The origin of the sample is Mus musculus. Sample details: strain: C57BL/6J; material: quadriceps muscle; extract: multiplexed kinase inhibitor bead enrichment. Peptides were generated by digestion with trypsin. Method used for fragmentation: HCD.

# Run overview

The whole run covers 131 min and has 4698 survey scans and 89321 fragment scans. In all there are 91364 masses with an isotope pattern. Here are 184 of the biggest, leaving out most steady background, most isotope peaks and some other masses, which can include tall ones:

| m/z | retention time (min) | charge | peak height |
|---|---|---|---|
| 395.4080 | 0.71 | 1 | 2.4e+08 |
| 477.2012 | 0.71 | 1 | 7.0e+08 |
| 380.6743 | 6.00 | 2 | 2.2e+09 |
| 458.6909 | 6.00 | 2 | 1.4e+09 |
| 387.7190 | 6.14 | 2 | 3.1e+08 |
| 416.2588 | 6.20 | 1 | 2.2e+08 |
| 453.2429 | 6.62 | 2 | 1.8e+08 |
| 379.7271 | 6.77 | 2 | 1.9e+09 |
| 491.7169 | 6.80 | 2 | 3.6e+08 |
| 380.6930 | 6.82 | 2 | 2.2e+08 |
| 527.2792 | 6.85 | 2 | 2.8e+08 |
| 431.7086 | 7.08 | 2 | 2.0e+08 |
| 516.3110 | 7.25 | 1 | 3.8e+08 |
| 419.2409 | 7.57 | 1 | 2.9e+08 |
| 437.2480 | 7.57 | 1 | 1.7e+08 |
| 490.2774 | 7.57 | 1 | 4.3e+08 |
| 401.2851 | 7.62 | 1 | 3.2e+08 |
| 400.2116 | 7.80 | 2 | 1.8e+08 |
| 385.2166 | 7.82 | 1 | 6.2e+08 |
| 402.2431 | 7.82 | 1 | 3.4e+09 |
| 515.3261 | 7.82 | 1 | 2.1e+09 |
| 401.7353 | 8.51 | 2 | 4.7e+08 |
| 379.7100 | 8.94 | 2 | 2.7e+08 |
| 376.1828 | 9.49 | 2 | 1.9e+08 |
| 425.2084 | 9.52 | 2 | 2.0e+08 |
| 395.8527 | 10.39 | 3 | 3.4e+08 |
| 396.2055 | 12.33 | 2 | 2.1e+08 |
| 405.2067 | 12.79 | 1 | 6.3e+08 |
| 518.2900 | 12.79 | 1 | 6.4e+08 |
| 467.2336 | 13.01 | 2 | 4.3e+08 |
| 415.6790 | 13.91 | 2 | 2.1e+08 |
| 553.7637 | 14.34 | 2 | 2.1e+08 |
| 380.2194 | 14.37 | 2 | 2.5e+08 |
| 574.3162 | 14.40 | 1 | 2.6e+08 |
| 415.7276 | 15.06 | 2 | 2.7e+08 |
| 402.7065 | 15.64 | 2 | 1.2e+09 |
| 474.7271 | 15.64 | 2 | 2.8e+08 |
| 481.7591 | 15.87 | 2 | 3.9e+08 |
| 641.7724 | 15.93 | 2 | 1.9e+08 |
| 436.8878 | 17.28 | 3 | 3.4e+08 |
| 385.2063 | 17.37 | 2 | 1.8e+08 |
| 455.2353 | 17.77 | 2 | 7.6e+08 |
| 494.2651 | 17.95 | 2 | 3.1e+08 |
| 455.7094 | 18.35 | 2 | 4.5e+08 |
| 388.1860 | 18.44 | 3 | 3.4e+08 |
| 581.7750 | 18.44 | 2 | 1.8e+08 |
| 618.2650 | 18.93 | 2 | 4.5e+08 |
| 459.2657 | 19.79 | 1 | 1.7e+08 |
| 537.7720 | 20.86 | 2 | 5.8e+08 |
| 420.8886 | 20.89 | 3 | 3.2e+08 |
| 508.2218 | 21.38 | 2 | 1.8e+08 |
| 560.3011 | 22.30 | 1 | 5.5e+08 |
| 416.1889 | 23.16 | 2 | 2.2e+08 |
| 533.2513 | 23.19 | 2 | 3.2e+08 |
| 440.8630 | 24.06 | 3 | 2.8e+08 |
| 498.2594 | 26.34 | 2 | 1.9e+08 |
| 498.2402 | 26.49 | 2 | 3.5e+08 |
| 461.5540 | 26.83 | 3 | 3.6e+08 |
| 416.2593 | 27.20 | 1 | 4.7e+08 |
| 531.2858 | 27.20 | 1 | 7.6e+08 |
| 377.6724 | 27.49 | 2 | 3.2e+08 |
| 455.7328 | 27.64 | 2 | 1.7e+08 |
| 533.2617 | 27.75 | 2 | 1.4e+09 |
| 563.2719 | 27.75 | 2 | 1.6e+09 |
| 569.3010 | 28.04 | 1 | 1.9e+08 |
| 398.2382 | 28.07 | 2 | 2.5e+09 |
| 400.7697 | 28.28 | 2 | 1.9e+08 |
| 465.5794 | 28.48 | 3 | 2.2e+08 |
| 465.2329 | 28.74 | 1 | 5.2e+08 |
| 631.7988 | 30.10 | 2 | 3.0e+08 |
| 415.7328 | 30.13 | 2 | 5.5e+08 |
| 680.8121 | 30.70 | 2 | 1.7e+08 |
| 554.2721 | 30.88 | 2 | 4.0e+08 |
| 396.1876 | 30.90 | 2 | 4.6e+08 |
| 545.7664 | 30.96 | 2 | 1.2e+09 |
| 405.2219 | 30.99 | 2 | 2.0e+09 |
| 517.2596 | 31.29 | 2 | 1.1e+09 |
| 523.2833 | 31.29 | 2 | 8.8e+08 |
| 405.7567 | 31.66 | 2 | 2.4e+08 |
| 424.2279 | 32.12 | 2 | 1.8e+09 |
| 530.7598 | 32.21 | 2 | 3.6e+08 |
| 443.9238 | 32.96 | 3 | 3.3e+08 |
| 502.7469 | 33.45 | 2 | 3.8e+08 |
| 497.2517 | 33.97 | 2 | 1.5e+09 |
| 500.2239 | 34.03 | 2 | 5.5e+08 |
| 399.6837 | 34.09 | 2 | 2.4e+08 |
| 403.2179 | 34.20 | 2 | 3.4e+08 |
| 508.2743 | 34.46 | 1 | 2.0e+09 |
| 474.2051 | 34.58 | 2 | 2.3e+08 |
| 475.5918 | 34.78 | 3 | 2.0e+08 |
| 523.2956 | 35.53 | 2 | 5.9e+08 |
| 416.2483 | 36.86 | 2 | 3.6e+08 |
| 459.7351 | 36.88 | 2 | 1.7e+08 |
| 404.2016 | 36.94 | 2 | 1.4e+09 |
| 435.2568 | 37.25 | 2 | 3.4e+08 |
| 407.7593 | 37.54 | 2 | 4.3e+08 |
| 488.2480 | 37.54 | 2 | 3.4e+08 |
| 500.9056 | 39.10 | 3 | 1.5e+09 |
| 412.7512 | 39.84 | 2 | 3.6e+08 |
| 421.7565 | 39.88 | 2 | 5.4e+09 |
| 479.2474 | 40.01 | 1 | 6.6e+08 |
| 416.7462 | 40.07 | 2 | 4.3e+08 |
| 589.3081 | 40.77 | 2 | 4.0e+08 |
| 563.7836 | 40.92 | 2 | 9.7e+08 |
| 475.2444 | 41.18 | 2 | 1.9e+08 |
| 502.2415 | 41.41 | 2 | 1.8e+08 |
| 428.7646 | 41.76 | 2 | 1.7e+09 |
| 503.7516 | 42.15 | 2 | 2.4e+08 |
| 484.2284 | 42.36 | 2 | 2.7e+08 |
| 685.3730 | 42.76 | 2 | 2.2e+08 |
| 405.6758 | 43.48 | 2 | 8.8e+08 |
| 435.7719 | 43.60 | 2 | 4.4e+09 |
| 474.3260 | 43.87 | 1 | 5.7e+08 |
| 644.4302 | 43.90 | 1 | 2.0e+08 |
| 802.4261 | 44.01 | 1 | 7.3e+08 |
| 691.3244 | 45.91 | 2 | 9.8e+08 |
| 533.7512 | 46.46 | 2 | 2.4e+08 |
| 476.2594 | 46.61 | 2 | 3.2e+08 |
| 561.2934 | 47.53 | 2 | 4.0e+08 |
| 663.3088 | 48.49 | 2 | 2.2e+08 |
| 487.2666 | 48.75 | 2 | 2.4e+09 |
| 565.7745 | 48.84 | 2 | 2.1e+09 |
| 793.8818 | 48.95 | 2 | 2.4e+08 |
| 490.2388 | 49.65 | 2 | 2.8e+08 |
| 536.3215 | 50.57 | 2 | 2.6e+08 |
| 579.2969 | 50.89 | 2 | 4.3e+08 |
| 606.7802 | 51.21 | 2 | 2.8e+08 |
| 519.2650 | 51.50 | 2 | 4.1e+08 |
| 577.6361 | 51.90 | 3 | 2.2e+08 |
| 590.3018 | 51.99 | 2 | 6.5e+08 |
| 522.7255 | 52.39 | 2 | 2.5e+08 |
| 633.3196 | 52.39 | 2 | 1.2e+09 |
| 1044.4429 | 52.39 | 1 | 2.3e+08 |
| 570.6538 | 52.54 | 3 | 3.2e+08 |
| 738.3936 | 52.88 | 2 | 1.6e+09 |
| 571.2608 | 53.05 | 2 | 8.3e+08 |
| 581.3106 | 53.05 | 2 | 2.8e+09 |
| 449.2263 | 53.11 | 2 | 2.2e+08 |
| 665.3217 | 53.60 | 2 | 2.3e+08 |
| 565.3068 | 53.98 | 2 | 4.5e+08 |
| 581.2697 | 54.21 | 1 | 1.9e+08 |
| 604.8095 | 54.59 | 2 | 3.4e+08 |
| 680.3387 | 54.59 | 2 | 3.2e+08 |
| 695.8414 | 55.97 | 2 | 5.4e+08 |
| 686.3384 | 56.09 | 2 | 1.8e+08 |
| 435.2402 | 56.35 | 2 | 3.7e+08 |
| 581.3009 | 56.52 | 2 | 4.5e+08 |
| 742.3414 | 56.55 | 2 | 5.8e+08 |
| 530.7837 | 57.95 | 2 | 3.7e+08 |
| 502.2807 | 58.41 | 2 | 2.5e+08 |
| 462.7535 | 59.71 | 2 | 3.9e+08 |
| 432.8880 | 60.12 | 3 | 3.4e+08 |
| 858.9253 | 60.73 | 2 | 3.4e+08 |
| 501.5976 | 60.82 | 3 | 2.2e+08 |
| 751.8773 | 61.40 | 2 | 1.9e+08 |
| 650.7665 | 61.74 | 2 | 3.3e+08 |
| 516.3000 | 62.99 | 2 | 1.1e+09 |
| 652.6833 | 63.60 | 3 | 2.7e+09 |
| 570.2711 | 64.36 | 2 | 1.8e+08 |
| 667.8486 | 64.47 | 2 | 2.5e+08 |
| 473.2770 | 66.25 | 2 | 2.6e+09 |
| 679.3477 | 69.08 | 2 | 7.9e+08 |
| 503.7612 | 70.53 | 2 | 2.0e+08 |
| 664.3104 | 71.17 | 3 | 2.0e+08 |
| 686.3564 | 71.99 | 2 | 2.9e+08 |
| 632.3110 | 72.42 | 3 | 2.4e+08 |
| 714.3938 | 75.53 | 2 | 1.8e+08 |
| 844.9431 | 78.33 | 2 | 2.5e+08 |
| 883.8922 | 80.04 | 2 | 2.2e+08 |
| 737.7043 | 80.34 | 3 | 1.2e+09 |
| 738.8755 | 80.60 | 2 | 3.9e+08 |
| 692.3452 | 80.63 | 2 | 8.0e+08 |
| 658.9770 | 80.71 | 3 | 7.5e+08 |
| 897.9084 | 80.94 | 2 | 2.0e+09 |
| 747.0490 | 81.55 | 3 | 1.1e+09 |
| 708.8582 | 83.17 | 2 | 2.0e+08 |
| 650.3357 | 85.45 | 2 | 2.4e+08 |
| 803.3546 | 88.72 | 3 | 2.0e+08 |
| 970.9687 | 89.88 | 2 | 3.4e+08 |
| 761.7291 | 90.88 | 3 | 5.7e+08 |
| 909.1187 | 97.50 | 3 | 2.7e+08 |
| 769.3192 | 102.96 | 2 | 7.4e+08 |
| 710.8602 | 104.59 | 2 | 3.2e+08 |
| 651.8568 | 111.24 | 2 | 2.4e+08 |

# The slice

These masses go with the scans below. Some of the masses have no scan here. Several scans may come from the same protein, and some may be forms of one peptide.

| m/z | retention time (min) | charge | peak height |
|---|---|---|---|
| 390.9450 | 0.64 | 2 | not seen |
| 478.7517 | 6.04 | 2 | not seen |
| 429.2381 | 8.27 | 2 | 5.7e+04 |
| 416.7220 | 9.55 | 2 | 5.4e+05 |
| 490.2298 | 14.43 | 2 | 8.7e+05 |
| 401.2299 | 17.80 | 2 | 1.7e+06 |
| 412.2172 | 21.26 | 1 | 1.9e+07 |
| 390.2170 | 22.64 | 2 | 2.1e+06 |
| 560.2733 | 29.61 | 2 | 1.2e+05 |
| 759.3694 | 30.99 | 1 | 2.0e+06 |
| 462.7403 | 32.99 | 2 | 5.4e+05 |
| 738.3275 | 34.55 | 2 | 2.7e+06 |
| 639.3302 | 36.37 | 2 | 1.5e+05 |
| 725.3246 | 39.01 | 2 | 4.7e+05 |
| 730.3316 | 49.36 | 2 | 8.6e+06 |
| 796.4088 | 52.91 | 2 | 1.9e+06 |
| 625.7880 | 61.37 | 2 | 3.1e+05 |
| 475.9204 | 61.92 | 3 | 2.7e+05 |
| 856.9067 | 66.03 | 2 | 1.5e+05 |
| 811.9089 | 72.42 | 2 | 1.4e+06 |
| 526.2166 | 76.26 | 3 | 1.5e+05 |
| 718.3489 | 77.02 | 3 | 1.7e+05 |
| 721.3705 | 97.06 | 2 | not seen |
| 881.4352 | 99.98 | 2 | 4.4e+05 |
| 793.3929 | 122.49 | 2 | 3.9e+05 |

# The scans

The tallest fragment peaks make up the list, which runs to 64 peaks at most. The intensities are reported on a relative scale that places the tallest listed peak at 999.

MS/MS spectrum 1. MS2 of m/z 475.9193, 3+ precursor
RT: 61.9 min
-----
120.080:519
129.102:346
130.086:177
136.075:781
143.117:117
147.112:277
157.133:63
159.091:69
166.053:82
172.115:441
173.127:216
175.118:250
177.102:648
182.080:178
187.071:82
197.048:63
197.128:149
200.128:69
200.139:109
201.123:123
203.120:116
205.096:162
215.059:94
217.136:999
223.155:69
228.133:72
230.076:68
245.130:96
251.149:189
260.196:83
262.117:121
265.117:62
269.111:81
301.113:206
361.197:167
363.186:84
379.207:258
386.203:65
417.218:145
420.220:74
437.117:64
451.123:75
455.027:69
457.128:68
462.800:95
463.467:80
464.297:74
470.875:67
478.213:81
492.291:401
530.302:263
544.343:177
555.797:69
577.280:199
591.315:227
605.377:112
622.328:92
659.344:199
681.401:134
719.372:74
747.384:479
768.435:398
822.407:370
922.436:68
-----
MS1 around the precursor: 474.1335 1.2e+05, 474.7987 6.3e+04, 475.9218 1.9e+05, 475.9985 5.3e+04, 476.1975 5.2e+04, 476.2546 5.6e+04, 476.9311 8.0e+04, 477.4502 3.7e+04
Fragment assignments: 129.102 -> y1-H2O; 130.086 -> y1-NH3; 147.112 -> y1; 217.136 -> a2; 245.130 -> b2; 260.196 -> y2; 301.113 -> int. ADN; 544.343 -> y5; 555.797 -> y10^2+; 591.315 -> y11^2+; 681.401 -> y6; 768.435 -> y7
Hits:
  MIADNISHGLNLK 0.99
Source protein: AMP deaminase 1 (Ampd1, Q3V1D3)

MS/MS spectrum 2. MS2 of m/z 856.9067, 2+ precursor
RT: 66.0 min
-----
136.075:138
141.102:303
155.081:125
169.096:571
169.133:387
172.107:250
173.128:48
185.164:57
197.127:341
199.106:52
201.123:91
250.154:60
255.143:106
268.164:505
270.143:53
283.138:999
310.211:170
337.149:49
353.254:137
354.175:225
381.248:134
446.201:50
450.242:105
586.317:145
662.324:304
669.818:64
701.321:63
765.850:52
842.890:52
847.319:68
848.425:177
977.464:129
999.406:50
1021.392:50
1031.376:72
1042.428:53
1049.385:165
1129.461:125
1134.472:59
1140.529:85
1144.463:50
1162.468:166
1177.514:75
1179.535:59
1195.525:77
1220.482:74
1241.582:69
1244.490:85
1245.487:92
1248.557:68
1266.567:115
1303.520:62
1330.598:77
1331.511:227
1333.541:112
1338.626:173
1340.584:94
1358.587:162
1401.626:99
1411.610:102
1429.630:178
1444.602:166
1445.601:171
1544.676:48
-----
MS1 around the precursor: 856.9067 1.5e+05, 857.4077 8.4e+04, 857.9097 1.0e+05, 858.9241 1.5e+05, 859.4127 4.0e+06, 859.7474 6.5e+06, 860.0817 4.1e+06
Fragment assignments: 136.075 -> imm(Y); 173.128 -> a2; 201.123 -> b2; 270.143 -> b3-H2O; 450.242 -> y3; 662.324 -> y5; 669.818 -> y11^2+; 848.425 -> y7; 977.464 -> y8; 1140.529 -> y9; 1241.582 -> y10; 1338.626 -> y11
Hits:
  ISSSPTYESVPDFQR 0.99
Source protein: AMP deaminase 1 (Ampd1, Q3V1D3)

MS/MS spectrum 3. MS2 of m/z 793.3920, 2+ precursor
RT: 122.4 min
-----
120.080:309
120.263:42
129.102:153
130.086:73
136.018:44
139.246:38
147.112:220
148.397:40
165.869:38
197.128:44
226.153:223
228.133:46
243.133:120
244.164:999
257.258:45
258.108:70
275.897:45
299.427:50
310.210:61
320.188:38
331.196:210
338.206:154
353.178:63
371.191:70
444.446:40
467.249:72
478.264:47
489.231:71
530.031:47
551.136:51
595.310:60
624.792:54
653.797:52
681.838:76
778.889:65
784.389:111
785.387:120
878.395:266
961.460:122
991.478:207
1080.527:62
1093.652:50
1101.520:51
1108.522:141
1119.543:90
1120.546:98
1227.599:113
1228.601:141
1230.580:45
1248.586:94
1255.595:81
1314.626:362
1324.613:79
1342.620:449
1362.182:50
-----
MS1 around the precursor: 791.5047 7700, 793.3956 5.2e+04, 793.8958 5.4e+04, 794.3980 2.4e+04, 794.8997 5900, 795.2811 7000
Fragment assignments: nothing assigned
Hits: unknown

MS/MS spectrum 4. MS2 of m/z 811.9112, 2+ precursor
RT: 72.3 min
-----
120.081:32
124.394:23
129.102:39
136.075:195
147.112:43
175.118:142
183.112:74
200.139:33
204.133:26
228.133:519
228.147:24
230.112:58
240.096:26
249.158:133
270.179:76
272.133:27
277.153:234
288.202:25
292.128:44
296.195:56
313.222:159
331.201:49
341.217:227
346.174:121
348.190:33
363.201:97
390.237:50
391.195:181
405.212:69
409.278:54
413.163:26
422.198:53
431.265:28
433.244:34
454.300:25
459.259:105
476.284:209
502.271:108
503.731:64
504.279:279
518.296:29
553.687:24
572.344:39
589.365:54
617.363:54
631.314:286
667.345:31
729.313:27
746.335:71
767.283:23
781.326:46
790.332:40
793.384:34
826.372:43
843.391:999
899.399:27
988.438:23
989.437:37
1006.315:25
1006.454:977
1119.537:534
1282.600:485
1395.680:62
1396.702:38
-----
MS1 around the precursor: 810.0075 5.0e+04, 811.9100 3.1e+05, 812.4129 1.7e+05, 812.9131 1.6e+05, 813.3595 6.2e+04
Fragment assignments: 136.075 -> imm(Y); 175.118 -> y1; 200.139 -> a3; 228.133 -> b3; 249.158 -> int. IY-CO; 270.179 -> int. GVI; 272.133 -> y2-NH3; 277.153 -> int. IY; 313.222 -> a4; 341.217 -> b4; 390.237 -> int. IYI; 413.163 -> int. PDEA; 422.198 -> y8^2+; 433.244 -> int. GVIY; 476.284 -> a5; 502.271 -> y5; 503.731 -> y9^2+; 504.279 -> b5; 589.365 -> a6; 617.363 -> b6; 631.314 -> y6; 729.313 -> y7-NH3; 746.335 -> y7; 826.372 -> y8-NH3; 843.391 -> y8; 988.438 -> y9-H2O; 1006.454 -> y9; 1119.537 -> y10; 1282.600 -> y11; 1395.680 -> y12
Hits:
  AGVIYIYPDEAAANR 0.99
Source protein: AMP deaminase 1 (Ampd1, Q3V1D3)

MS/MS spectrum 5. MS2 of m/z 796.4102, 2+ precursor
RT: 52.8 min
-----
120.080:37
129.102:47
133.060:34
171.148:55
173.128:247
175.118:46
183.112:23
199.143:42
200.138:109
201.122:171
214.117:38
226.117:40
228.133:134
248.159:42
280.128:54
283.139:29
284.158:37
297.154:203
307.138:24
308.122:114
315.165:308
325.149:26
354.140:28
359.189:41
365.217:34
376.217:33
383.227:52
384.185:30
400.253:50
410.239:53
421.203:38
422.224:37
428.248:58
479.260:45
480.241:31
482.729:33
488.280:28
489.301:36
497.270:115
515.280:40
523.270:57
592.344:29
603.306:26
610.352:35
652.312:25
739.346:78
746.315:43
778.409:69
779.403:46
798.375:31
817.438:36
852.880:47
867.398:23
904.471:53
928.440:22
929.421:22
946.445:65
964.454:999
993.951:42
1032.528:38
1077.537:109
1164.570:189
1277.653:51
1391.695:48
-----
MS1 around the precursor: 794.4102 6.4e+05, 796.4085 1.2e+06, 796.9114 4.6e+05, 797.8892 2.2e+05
Fragment assignments: 129.102 -> y1-H2O; 173.128 -> a2; 183.112 -> b2-H2O; 200.138 -> int. NL-CO; 201.122 -> b2; 214.117 -> int. VN; 226.117 -> int. PQ; 228.133 -> int. NL; 248.159 -> y2; 297.154 -> b3-H2O; 315.165 -> b3; 400.253 -> a4; 410.239 -> b4-H2O; 422.224 -> y4; 428.248 -> b4; 482.729 -> y9^2+; 497.270 -> b5-H2O; 515.280 -> b5; 523.270 -> y5; 610.352 -> b6-H2O; 652.312 -> y6; 739.346 -> y7; 867.398 -> y8; 946.445 -> y9-H2O; 964.454 -> y9; 1077.537 -> y10; 1164.570 -> y11; 1277.653 -> y12; 1391.695 -> y13
Hits:
  TVNLSIPQSETSSTK 0.99
Source protein: AMP deaminase 1 (Ampd1, Q3V1D3)
Probable second peptide in the scan: VVESM(ox)QSTLDAEIR, 2+, precursor 797.39. Ions: 175.118 -> y1; 199.143 -> b2; 488.280 -> y4; 603.306 -> y5; 817.438 -> y7; 904.471 -> y8; 1032.528 -> y9

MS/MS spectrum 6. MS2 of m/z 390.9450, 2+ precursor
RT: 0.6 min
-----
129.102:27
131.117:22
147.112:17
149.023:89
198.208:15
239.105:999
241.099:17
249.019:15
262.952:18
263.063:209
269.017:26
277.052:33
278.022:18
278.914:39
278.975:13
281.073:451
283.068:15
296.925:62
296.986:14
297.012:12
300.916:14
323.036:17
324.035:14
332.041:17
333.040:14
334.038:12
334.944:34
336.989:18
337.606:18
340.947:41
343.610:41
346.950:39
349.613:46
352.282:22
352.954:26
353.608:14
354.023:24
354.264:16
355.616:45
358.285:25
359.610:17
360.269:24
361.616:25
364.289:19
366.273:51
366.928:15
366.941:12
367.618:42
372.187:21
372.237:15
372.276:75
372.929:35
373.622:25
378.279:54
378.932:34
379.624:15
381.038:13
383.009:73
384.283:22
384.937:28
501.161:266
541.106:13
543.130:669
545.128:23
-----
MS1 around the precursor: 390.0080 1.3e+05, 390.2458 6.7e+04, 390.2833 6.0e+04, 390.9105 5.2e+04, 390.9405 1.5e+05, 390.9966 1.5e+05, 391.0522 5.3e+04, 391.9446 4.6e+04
Fragment assignments: nothing assigned
Hits: unidentified

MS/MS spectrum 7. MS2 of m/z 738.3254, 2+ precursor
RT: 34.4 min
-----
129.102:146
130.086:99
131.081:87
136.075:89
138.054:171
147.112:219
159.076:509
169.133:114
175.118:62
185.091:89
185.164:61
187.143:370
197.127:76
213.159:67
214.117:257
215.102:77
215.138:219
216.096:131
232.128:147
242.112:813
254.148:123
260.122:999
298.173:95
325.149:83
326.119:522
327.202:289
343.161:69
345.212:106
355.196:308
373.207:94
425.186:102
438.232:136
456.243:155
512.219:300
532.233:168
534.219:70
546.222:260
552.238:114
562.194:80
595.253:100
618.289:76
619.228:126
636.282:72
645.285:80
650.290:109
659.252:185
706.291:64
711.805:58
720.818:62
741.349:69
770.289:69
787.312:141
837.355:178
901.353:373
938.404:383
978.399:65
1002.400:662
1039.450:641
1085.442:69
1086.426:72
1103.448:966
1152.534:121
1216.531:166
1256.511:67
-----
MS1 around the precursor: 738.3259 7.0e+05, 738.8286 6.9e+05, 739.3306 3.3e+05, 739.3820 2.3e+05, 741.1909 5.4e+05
Fragment assignments: 131.081 -> a2; 159.076 -> b2; 175.118 -> y1; 187.143 -> int. TL-CO; 197.127 -> int. TL-H2O; 215.138 -> int. TL; 216.096 -> int. TN; 232.128 -> a3; 242.112 -> b3-H2O; 260.122 -> b3; 326.119 -> y2; 345.212 -> a4; 355.196 -> b4-H2O; 373.207 -> b4; 425.186 -> y3; 456.243 -> b5-H2O; 512.219 -> y4; 595.253 -> y5-CH4SO; 650.290 -> y11-H2O^2+; 659.252 -> y5; 770.289 -> y6-NH3; 787.312 -> y6; 837.355 -> y7-CH4SO; 901.353 -> y7; 938.404 -> y8-CH4SO; 1002.400 -> y8; 1039.450 -> y9-CH4SO; 1085.442 -> y9-H2O; 1086.426 -> y9-NH3; 1103.448 -> y9; 1152.534 -> y10-CH4SO; 1216.531 -> y10
Hits:
  TGTLTTNQM(ox)SVC(triox)R 0.90
Source protein: Sarcoplasmic/endoplasmic reticulum calcium ATPase 2 (Atp2a2, O55143) (or a close relative)

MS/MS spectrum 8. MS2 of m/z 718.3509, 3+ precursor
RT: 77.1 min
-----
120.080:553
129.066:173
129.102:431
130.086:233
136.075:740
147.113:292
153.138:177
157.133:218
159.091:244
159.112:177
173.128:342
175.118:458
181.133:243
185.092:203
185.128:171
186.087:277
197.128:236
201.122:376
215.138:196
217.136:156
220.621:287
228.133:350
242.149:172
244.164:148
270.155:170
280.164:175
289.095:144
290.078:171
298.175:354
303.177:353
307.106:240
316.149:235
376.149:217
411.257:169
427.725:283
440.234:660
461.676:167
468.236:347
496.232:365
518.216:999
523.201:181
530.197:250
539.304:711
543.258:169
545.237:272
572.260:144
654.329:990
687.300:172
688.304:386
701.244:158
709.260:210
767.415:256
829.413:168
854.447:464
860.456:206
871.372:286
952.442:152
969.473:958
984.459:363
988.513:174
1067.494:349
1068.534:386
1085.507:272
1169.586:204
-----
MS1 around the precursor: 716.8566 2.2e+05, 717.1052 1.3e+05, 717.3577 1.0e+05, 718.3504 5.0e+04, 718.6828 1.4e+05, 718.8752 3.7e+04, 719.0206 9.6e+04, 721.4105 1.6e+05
Fragment assignments: 129.066 -> int. AG; 136.075 -> imm(Y); 173.128 -> int. TV-CO; 175.118 -> y1; 197.128 -> int. LT-H2O; 201.122 -> int. TV; 215.138 -> int. LT; 220.621 -> y4^2+; 228.133 -> b2; 270.155 -> y5^2+; 303.177 -> y3; 316.149 -> int. TVD; 376.149 -> int. PYD; 427.725 -> y8^2+; 440.234 -> y4; 468.236 -> a4; 496.232 -> b4; 539.304 -> y5; 543.258 -> b9^2+; 654.329 -> y6; 767.415 -> y7; 829.413 -> y15^2+; 854.447 -> y8; 871.372 -> b7; 952.442 -> y9-NH3; 969.473 -> y9; 984.459 -> b8; 1067.494 -> b9-H2O; 1068.534 -> y10; 1085.507 -> b9; 1169.586 -> y11
Hits:
  LNMHPYDLTVDSLDVHAGR 0.99
Source protein: AMP deaminase 1 (Ampd1, Q3V1D3)

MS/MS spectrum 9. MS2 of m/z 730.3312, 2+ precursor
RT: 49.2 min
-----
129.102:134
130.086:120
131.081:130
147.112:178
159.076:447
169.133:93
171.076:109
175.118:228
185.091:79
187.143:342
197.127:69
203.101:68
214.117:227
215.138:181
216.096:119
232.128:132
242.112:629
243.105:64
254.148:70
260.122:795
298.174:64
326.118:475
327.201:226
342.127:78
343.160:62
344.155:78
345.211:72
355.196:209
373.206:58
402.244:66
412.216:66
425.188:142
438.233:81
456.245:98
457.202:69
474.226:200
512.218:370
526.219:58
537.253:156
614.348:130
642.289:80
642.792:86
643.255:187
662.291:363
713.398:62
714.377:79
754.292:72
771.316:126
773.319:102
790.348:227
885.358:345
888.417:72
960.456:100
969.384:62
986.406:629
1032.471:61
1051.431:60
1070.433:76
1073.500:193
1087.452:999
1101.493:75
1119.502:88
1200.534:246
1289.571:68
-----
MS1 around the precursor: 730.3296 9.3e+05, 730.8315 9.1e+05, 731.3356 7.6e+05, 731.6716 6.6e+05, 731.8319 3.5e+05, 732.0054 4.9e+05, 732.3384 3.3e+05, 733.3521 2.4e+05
Relative to scan 7, this peptide measures about 15.99 Da lighter. Recurring here: scan 7's b2, b3, b4, y1, y2, y3 and y4. Moved by the same mass: that scan's y5 to 643.255, y6 to 771.316, y7 to 885.358, y8 to 986.406, y9 to 1087.452.
Fragment assignments: 131.081 -> a2; 159.076 -> b2; 175.118 -> y1; 185.091 -> int. TT-H2O; 187.143 -> int. TL-CO; 197.127 -> int. TL-H2O; 203.101 -> int. TT; 215.138 -> int. TL; 216.096 -> int. TN; 232.128 -> a3; 242.112 -> b3-H2O; 260.122 -> b3; 326.118 -> y2; 344.155 -> int. TNQ; 345.211 -> a4; 355.196 -> b4-H2O; 373.206 -> b4; 425.188 -> y3; 456.245 -> b5-H2O; 512.218 -> y4; 642.289 -> y11-H2O^2+; 642.792 -> y11-NH3^2+; 643.255 -> y5; 754.292 -> y6-NH3; 771.316 -> y6; 885.358 -> y7; 969.384 -> y8-NH3; 986.406 -> y8; 1070.433 -> y9-NH3; 1087.452 -> y9; 1200.534 -> y10
Hits:
  TGTLTTNQMSVC(triox)R 0.90
Source protein: Sarcoplasmic/endoplasmic reticulum calcium ATPase 2 (Atp2a2, O55143) (or a close relative)

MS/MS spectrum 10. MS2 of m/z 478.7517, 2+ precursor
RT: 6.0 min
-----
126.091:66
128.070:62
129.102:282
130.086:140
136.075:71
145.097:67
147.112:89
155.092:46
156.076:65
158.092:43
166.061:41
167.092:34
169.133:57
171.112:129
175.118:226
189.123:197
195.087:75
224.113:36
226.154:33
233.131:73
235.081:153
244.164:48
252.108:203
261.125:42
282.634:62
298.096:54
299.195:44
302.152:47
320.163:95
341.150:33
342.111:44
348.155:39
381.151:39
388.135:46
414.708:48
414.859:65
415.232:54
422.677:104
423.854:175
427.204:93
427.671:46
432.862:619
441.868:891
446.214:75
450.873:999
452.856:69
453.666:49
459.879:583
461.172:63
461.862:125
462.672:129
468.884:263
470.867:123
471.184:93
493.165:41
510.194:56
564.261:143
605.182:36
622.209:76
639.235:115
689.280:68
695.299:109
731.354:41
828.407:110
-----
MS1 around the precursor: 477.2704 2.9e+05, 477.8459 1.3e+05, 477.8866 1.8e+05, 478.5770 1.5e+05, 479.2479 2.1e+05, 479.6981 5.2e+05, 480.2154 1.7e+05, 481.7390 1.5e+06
Fragment assignments: 129.102 -> y1-H2O; 130.086 -> y1-NH3; 147.112 -> y1; 226.154 -> b2; 244.164 -> y2; 414.708 -> y7^2+; 731.354 -> y6; 828.407 -> y7
Hits:
  KPTEEQPK 0.90
Source protein: Triadin (Trdn, E9Q9K5)

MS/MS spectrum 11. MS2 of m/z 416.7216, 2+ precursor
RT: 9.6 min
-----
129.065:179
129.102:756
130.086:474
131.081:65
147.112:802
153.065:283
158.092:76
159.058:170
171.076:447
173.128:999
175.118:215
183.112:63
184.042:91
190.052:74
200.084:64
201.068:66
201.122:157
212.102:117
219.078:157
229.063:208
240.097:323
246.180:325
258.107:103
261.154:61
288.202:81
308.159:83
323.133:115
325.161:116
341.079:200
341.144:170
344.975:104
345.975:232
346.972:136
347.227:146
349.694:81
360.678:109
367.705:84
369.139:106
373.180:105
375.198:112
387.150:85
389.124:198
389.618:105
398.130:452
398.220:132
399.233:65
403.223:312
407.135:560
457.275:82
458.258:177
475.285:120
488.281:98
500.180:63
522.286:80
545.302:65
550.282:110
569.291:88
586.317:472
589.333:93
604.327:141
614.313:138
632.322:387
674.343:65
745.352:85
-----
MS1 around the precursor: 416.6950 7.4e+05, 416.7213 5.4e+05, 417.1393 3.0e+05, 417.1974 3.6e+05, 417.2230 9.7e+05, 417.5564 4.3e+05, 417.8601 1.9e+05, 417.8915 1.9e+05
Fragment assignments: nothing assigned
Hits: unassigned

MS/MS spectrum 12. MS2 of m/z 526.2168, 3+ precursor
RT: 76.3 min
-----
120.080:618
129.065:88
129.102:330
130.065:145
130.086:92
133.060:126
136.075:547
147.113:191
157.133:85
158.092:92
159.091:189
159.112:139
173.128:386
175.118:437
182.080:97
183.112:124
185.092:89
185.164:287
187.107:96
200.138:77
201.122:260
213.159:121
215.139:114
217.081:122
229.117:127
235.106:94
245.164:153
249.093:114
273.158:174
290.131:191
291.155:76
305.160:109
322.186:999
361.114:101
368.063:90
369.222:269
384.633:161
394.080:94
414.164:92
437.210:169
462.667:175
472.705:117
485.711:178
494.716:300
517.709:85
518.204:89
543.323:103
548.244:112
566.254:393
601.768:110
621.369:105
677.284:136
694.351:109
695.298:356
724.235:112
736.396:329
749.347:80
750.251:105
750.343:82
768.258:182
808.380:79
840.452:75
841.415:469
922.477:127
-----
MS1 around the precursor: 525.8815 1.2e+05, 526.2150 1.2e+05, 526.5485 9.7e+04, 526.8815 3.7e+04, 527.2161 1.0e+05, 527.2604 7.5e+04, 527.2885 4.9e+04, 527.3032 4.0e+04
Fragment assignments: nothing assigned
Hits: no reliable match

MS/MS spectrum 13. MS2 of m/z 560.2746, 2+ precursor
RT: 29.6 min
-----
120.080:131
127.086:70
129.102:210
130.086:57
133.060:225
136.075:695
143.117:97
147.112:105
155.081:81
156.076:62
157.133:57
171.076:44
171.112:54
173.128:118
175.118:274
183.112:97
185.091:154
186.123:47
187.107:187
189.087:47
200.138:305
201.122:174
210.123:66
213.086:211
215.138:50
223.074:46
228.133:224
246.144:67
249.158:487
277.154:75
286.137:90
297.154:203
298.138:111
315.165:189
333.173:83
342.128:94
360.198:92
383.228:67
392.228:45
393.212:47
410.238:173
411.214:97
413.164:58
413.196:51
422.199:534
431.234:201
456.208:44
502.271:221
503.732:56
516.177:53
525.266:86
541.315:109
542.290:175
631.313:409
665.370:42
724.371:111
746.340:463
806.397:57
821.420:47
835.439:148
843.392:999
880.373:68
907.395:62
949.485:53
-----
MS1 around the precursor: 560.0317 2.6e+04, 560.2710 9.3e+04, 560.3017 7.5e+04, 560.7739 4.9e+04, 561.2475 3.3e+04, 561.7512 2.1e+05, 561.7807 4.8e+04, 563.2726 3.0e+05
Against scan 4, the neutral mass is about 503.27 Da lighter. The peaks in common include that scan's y1, y5, y6, y7, y8, y8^2+ and y9^2+.
Fragment assignments: 136.075 -> imm(Y); 175.118 -> y1; 185.091 -> int. PD-CO; 213.086 -> int. PD; 249.158 -> a2; 277.154 -> b2; 342.128 -> int. PDE; 360.198 -> y3; 413.164 -> int. PDEA; 413.196 -> y8-H2O^2+; 422.199 -> y8^2+; 431.234 -> y4; 502.271 -> y5; 503.732 -> y9^2+; 631.313 -> y6; 746.340 -> y7; 843.392 -> y8
Hits:
  IYPDEAAANR 0.99
Source protein: AMP deaminase 1 (Ampd1, Q3V1D3)

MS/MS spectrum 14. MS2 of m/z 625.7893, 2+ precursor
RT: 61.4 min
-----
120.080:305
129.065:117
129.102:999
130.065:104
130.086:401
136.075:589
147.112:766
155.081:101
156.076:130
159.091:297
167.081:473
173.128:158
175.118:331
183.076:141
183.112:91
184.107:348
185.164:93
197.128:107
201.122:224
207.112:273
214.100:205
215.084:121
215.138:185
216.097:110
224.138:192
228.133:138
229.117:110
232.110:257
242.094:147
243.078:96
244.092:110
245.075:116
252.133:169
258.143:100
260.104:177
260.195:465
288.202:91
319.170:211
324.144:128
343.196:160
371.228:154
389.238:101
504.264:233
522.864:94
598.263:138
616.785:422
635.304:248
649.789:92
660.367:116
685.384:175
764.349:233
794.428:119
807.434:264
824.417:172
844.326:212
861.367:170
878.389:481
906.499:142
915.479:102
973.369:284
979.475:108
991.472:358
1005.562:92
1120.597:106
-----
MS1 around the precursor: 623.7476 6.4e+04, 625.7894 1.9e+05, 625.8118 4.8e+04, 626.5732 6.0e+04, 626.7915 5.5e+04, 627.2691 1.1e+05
Fragment assignments: 129.102 -> y1-H2O; 130.086 -> y1-NH3; 147.112 -> y1; 232.110 -> a2; 242.094 -> b2-H2O; 243.078 -> b2-NH3; 260.104 -> b2; 260.195 -> y2; 371.228 -> y3-H2O; 389.238 -> y3; 504.264 -> y4; 598.263 -> b5-H2O; 616.785 -> parent-H2O^2+; 635.304 -> y5; 764.349 -> y6; 844.326 -> b7-H2O; 861.367 -> y7-NH3; 878.389 -> y7; 973.369 -> b8-H2O; 991.472 -> y8
Hits:
  QMLNEMDELK 0.99
Source protein: AMP deaminase 1 (Ampd1, Q3V1D3)

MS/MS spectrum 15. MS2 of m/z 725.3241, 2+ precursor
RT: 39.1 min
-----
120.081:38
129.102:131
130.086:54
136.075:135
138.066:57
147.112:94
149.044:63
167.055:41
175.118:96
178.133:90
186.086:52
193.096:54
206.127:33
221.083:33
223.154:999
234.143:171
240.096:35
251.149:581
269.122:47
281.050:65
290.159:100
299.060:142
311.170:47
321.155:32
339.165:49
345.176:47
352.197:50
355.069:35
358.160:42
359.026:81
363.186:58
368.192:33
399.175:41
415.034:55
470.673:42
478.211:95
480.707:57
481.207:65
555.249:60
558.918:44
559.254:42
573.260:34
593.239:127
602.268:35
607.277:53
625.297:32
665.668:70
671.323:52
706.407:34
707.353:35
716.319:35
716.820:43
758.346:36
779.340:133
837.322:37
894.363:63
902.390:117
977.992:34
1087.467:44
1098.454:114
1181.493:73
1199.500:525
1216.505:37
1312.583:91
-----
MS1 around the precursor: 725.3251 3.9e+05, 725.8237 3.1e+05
Fragment assignments: 120.081 -> imm(F); 129.102 -> y1-H2O; 130.086 -> y1-NH3; 147.112 -> y1; 223.154 -> a2; 234.143 -> y2; 251.149 -> b2; 345.176 -> y3-H2O; 352.197 -> b3; 363.186 -> y3; 478.211 -> y4; 593.239 -> y5; 716.319 -> parent-H2O^2+; 716.820 -> parent-H2O^2+ 13C; 758.346 -> b7; 779.340 -> y7; 894.363 -> y8; 1087.467 -> b10; 1098.454 -> y10; 1181.493 -> y11-H2O; 1199.500 -> y11; 1216.505 -> b11; 1312.583 -> y12
Hits:
  HITGFDSVDDESK 0.99
Source protein: AMP deaminase 1 (Ampd1, Q3V1D3)

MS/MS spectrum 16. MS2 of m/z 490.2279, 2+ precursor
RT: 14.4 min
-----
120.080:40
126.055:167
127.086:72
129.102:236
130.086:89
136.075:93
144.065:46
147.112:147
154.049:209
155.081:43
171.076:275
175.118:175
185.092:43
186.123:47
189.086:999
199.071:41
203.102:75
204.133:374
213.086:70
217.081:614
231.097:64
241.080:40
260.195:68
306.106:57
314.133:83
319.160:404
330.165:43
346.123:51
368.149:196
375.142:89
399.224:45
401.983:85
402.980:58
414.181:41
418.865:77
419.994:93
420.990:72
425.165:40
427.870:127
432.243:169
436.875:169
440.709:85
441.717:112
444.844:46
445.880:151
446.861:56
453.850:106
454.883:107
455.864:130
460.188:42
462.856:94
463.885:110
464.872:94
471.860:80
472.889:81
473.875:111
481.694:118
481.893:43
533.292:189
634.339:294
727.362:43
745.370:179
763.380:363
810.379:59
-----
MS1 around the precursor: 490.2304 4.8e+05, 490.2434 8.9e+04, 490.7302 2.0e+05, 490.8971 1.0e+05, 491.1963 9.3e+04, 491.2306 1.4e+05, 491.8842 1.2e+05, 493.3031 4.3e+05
Fragment assignments: 129.102 -> y1-H2O; 130.086 -> y1-NH3; 147.112 -> y1; 185.092 -> int. TT-H2O; 186.123 -> y2-H2O; 189.086 -> a2; 199.071 -> b2-H2O; 203.102 -> int. TT; 204.133 -> y2; 213.086 -> int. ET-H2O; 217.081 -> b2; 231.097 -> int. ET; 319.160 -> y3; 330.165 -> int. TID; 346.123 -> b3; 432.243 -> y4; 533.292 -> y5; 634.339 -> y6; 745.370 -> y7-H2O; 763.380 -> y7
Hits:
  SEETTIDGK 0.99
Source protein: Triadin (Trdn, E9Q9K5)

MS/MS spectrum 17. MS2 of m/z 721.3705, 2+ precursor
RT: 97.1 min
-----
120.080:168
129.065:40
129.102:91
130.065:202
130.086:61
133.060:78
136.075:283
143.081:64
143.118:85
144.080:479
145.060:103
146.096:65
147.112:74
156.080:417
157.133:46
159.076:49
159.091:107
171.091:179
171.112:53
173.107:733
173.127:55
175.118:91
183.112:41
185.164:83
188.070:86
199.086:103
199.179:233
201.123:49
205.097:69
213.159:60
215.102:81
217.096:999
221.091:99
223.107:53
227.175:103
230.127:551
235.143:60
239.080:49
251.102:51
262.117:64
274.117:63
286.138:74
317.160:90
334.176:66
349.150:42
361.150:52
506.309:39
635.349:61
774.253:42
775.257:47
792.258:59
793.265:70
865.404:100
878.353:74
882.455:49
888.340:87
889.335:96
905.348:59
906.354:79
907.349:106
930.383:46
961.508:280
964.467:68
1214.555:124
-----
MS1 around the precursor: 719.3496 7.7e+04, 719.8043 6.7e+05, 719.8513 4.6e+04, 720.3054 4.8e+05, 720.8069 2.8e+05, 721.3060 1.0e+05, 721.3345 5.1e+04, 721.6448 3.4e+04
Fragment assignments: 120.080 -> imm(F); 136.075 -> imm(Y); 175.118 -> y1; 199.179 -> a2; 227.175 -> b2; 506.309 -> y4; 635.349 -> y5; 865.404 -> y7; 964.467 -> y8; 1214.555 -> y10
Hits:
  LLSYVDDEAFIR via the M+1 peak 0.75
Source protein: Glycogen phosphorylase, muscle form (Pygm, Q9WUB3), if the peptide is right

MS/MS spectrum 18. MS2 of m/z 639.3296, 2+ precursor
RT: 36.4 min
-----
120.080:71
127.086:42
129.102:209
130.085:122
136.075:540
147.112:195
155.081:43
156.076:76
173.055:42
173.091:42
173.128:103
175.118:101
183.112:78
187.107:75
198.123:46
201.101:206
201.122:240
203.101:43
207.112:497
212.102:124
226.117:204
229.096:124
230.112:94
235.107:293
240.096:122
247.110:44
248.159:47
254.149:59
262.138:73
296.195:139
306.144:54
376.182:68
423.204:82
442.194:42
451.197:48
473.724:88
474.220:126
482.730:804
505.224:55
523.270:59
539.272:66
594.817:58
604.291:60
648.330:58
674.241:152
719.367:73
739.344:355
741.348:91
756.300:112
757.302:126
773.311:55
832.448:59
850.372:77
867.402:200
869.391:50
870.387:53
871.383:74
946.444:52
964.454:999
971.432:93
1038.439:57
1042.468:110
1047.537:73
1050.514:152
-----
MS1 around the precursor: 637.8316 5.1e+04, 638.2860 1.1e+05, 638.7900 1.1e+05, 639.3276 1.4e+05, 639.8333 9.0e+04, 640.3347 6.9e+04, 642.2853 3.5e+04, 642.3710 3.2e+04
Against scan 5, this peptide measures about 314.16 Da lighter. Shared peaks include that scan's y2, y5, y7, y8, y9 and y9^2+. Shifted by that mass: scan 5's b5 to 201.122 (b2 here).
Fragment assignments: 129.102 -> y1-H2O; 130.085 -> y1-NH3; 147.112 -> y1; 173.128 -> a2; 183.112 -> b2-H2O; 198.123 -> int. PQ-CO; 201.122 -> b2; 226.117 -> int. PQ; 248.159 -> y2; 296.195 -> b3-H2O; 442.194 -> int. PQSE; 473.724 -> y9-H2O^2+; 474.220 -> y9-NH3^2+; 482.730 -> y9^2+; 523.270 -> y5; 539.272 -> y10^2+; 739.344 -> y7; 850.372 -> y8-NH3; 867.402 -> y8; 946.444 -> y9-H2O; 964.454 -> y9
Hits:
  LSIPQSETSSTK 0.99
Source protein: AMP deaminase 1 (Ampd1, Q3V1D3)

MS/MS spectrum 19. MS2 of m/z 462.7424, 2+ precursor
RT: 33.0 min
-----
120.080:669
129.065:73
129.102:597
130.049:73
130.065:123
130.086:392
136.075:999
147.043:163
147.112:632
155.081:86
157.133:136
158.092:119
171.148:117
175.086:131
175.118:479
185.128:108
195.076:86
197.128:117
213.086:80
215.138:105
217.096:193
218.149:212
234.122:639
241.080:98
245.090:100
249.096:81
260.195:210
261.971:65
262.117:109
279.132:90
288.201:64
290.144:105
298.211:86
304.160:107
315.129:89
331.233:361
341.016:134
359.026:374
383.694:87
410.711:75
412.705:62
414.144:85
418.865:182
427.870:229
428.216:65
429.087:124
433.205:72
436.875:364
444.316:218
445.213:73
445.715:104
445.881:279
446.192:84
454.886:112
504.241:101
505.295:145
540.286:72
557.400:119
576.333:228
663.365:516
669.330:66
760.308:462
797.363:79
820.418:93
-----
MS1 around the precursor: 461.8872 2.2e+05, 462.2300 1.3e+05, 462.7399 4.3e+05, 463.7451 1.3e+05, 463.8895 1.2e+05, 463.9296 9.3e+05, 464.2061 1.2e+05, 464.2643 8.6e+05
Fragment assignments: 120.080 -> imm(F); 129.102 -> y1-H2O; 130.086 -> y1-NH3; 147.112 -> y1; 218.149 -> y2; 234.122 -> a2; 245.090 -> b2-NH3; 262.117 -> b2; 331.233 -> y3; 505.295 -> y5; 576.333 -> y6; 663.365 -> y7
Hits:
  NFSASSIAK 0.99
Source protein: Triadin (Trdn, E9Q9K5)

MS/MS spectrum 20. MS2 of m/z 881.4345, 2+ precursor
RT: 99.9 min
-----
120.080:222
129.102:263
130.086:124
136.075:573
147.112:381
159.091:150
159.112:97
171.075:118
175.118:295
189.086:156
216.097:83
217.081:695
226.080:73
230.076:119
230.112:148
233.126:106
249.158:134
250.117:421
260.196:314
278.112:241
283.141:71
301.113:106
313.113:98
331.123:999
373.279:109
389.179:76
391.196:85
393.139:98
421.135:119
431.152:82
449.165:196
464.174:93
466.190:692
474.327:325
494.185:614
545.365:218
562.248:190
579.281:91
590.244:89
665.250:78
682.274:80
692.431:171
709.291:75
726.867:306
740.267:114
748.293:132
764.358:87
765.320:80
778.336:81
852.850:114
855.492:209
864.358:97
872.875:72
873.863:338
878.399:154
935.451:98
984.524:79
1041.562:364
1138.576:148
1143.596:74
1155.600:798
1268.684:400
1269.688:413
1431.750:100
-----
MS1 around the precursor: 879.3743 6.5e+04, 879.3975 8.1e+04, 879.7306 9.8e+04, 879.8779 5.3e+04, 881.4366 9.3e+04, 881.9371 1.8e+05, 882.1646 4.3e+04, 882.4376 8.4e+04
Fragment assignments: 120.080 -> imm(F); 129.102 -> y1-H2O; 130.086 -> y1-NH3; 136.075 -> imm(Y); 147.112 -> y1; 189.086 -> a2; 217.081 -> b2; 230.076 -> int. DN; 250.117 -> int. NY-CO; 260.196 -> y2; 278.112 -> int. NY; 301.113 -> int. NGE; 313.113 -> b3-H2O; 331.123 -> b3; 373.279 -> y3; 391.196 -> int. NYI; 393.139 -> int. DNY; 464.174 -> int. NGEY; 466.190 -> a4; 474.327 -> y4; 494.185 -> b4; 545.365 -> y5; 590.244 -> b5-NH3; 692.431 -> y6; 778.336 -> b7; 855.492 -> y7; 1041.562 -> y9; 1138.576 -> y10-NH3; 1155.600 -> y10; 1268.684 -> y11; 1269.688 -> y11 13C; 1431.750 -> y12
Hits:
  TDNYINGEYFATIIK 0.99
Source protein: AMP deaminase 1 (Ampd1, Q3V1D3)

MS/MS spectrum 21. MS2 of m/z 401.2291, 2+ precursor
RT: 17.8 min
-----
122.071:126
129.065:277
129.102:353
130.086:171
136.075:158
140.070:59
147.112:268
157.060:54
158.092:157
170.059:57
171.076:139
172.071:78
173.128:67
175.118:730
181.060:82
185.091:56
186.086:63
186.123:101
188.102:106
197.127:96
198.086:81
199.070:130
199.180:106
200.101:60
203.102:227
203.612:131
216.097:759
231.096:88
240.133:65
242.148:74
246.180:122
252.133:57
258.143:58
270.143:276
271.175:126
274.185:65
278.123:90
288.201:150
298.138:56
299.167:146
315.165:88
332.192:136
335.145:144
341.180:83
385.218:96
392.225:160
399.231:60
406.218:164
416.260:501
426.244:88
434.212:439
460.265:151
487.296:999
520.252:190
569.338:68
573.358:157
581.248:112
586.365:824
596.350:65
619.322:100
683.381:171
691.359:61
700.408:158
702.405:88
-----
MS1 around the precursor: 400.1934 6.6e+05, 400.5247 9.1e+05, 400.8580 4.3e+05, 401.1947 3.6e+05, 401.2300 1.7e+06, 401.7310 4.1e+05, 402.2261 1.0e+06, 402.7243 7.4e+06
Fragment assignments: 158.092 -> y1-NH3; 175.118 -> y1; 188.102 -> a2; 198.086 -> b2-H2O; 199.070 -> b2-NH3; 200.101 -> int. AQ; 216.097 -> b2; 242.148 -> int. QI; 271.175 -> y2-NH3; 288.201 -> y2; 298.138 -> b3-NH3; 315.165 -> b3; 392.225 -> parent-H2O^2+; 399.231 -> y3-NH3; 416.260 -> y3; 487.296 -> y4; 569.338 -> y5-NH3; 586.365 -> y5; 683.381 -> y6-NH3; 700.408 -> y6
Hits:
  TNVAQIR 0.99
Source protein: AMP deaminase 1 (Ampd1, Q3V1D3) (or a close relative)

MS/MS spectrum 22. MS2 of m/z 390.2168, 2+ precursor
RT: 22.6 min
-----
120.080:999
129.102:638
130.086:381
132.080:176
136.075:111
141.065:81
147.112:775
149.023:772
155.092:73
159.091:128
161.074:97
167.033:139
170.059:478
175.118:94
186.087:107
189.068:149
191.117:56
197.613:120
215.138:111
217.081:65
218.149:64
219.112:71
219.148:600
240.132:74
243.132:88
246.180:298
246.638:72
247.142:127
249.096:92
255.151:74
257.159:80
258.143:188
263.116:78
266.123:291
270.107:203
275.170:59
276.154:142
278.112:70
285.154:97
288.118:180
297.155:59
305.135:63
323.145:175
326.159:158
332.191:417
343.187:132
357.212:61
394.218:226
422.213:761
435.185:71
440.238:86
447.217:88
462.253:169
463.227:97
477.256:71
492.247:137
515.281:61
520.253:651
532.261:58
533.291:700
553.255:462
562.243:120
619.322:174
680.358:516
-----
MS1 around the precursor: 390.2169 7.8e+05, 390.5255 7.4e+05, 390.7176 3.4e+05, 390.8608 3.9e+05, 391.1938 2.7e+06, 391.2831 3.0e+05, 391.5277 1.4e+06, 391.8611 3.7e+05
Fragment assignments: 120.080 -> imm(F); 129.102 -> y1-H2O; 130.086 -> y1-NH3; 147.112 -> y1; 219.148 -> a2; 246.180 -> y2; 247.142 -> b2; 258.143 -> y5-H2O^2+; 270.107 -> int. ASE-H2O; 288.118 -> int. ASE; 357.212 -> y3-H2O; 435.185 -> int. FASE; 462.253 -> y4; 515.281 -> y5-H2O; 533.291 -> y5; 680.358 -> y6
Hits:
  VFASEVK 0.98
Source protein: AMP deaminase 1 (Ampd1, Q3V1D3) (or a close relative)

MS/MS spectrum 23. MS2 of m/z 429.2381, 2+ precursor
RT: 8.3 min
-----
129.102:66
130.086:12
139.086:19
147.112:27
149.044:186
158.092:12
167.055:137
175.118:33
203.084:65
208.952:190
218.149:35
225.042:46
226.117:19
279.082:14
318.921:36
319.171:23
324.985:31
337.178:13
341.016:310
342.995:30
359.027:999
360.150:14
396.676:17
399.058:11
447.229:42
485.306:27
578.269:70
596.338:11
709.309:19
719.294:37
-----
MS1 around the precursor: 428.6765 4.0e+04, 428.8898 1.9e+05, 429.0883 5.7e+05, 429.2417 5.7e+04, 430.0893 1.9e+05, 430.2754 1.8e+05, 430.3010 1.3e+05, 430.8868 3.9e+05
Fragment assignments: 129.102 -> y1-H2O; 130.086 -> y1-NH3; 147.112 -> y1; 226.117 -> b2-H2O; 485.306 -> y4; 596.338 -> y5-H2O
Hits:
  DKEPQLK 0.90
Source protein: Triadin (Trdn, E9Q9K5)
Probable second peptide in the scan: M(ox)MMQSGR, 2+, precursor 428.68. Ions: 175.118 -> y1; 279.082 -> b2; 319.171 -> y3; 447.229 -> y4; 578.269 -> y5; 709.309 -> y6

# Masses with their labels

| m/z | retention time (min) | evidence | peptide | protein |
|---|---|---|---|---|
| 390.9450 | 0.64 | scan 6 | not assigned | - |
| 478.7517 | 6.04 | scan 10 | KPTEEQPK | Trdn |
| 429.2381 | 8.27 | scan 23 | DKEPQLK | Trdn |
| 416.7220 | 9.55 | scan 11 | not assigned | - |
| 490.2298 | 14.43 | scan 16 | SEETTIDGK | Trdn |
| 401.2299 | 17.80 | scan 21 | TNVAQIR | Ampd1 (or a close relative) |
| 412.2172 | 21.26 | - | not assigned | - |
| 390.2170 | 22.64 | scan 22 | VFASEVK | Ampd1 (or a close relative) |
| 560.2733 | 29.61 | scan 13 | IYPDEAAANR | Ampd1 |
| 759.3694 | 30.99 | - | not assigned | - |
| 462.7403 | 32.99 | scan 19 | NFSASSIAK | Trdn |
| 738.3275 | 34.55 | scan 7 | TGTLTTNQM(ox)SVC(triox)R | Atp2a2 (or a close relative) |
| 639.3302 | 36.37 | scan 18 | LSIPQSETSSTK | Ampd1 |
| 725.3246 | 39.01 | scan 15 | HITGFDSVDDESK | Ampd1 |
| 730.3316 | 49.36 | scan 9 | TGTLTTNQMSVC(triox)R | Atp2a2 (or a close relative) |
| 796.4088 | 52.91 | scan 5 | TVNLSIPQSETSSTK | Ampd1 |
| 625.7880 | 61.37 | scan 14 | QMLNEMDELK | Ampd1 |
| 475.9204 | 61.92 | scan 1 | MIADNISHGLNLK | Ampd1 |
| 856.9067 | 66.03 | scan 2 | ISSSPTYESVPDFQR | Ampd1 |
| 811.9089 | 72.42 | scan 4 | AGVIYIYPDEAAANR | Ampd1 |
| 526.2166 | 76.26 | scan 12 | not assigned | - |
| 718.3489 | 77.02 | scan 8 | LNMHPYDLTVDSLDVHAGR | Ampd1 |
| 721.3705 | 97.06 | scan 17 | LLSYVDDEAFIR via the M+1 peak (uncertain) | Pygm, if the peptide is right |
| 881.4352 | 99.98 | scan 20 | TDNYINGEYFATIIK | Ampd1 |
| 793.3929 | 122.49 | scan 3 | not assigned | - |

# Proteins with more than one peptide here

- Scans 1, 2, 4, 5, 8, 13, 14, 15, 18, 20, 21 and 22: 12 peptides of AMP deaminase 1 (Ampd1, Q3V1D3). These scans cover residues 24-30, 79-93, 101-115, 210-224, 273-282, 346-364, 392-406, 503-515, 585-597 and 716-722 of its 745 residues. 2 of the peptides could also come from a close relative.
- Scans 10, 16, 19 and 23: 4 peptides of Triadin (Trdn, E9Q9K5). These scans cover residues 75-83, 335-343, 380-387 and 482-488 of its 693 residues.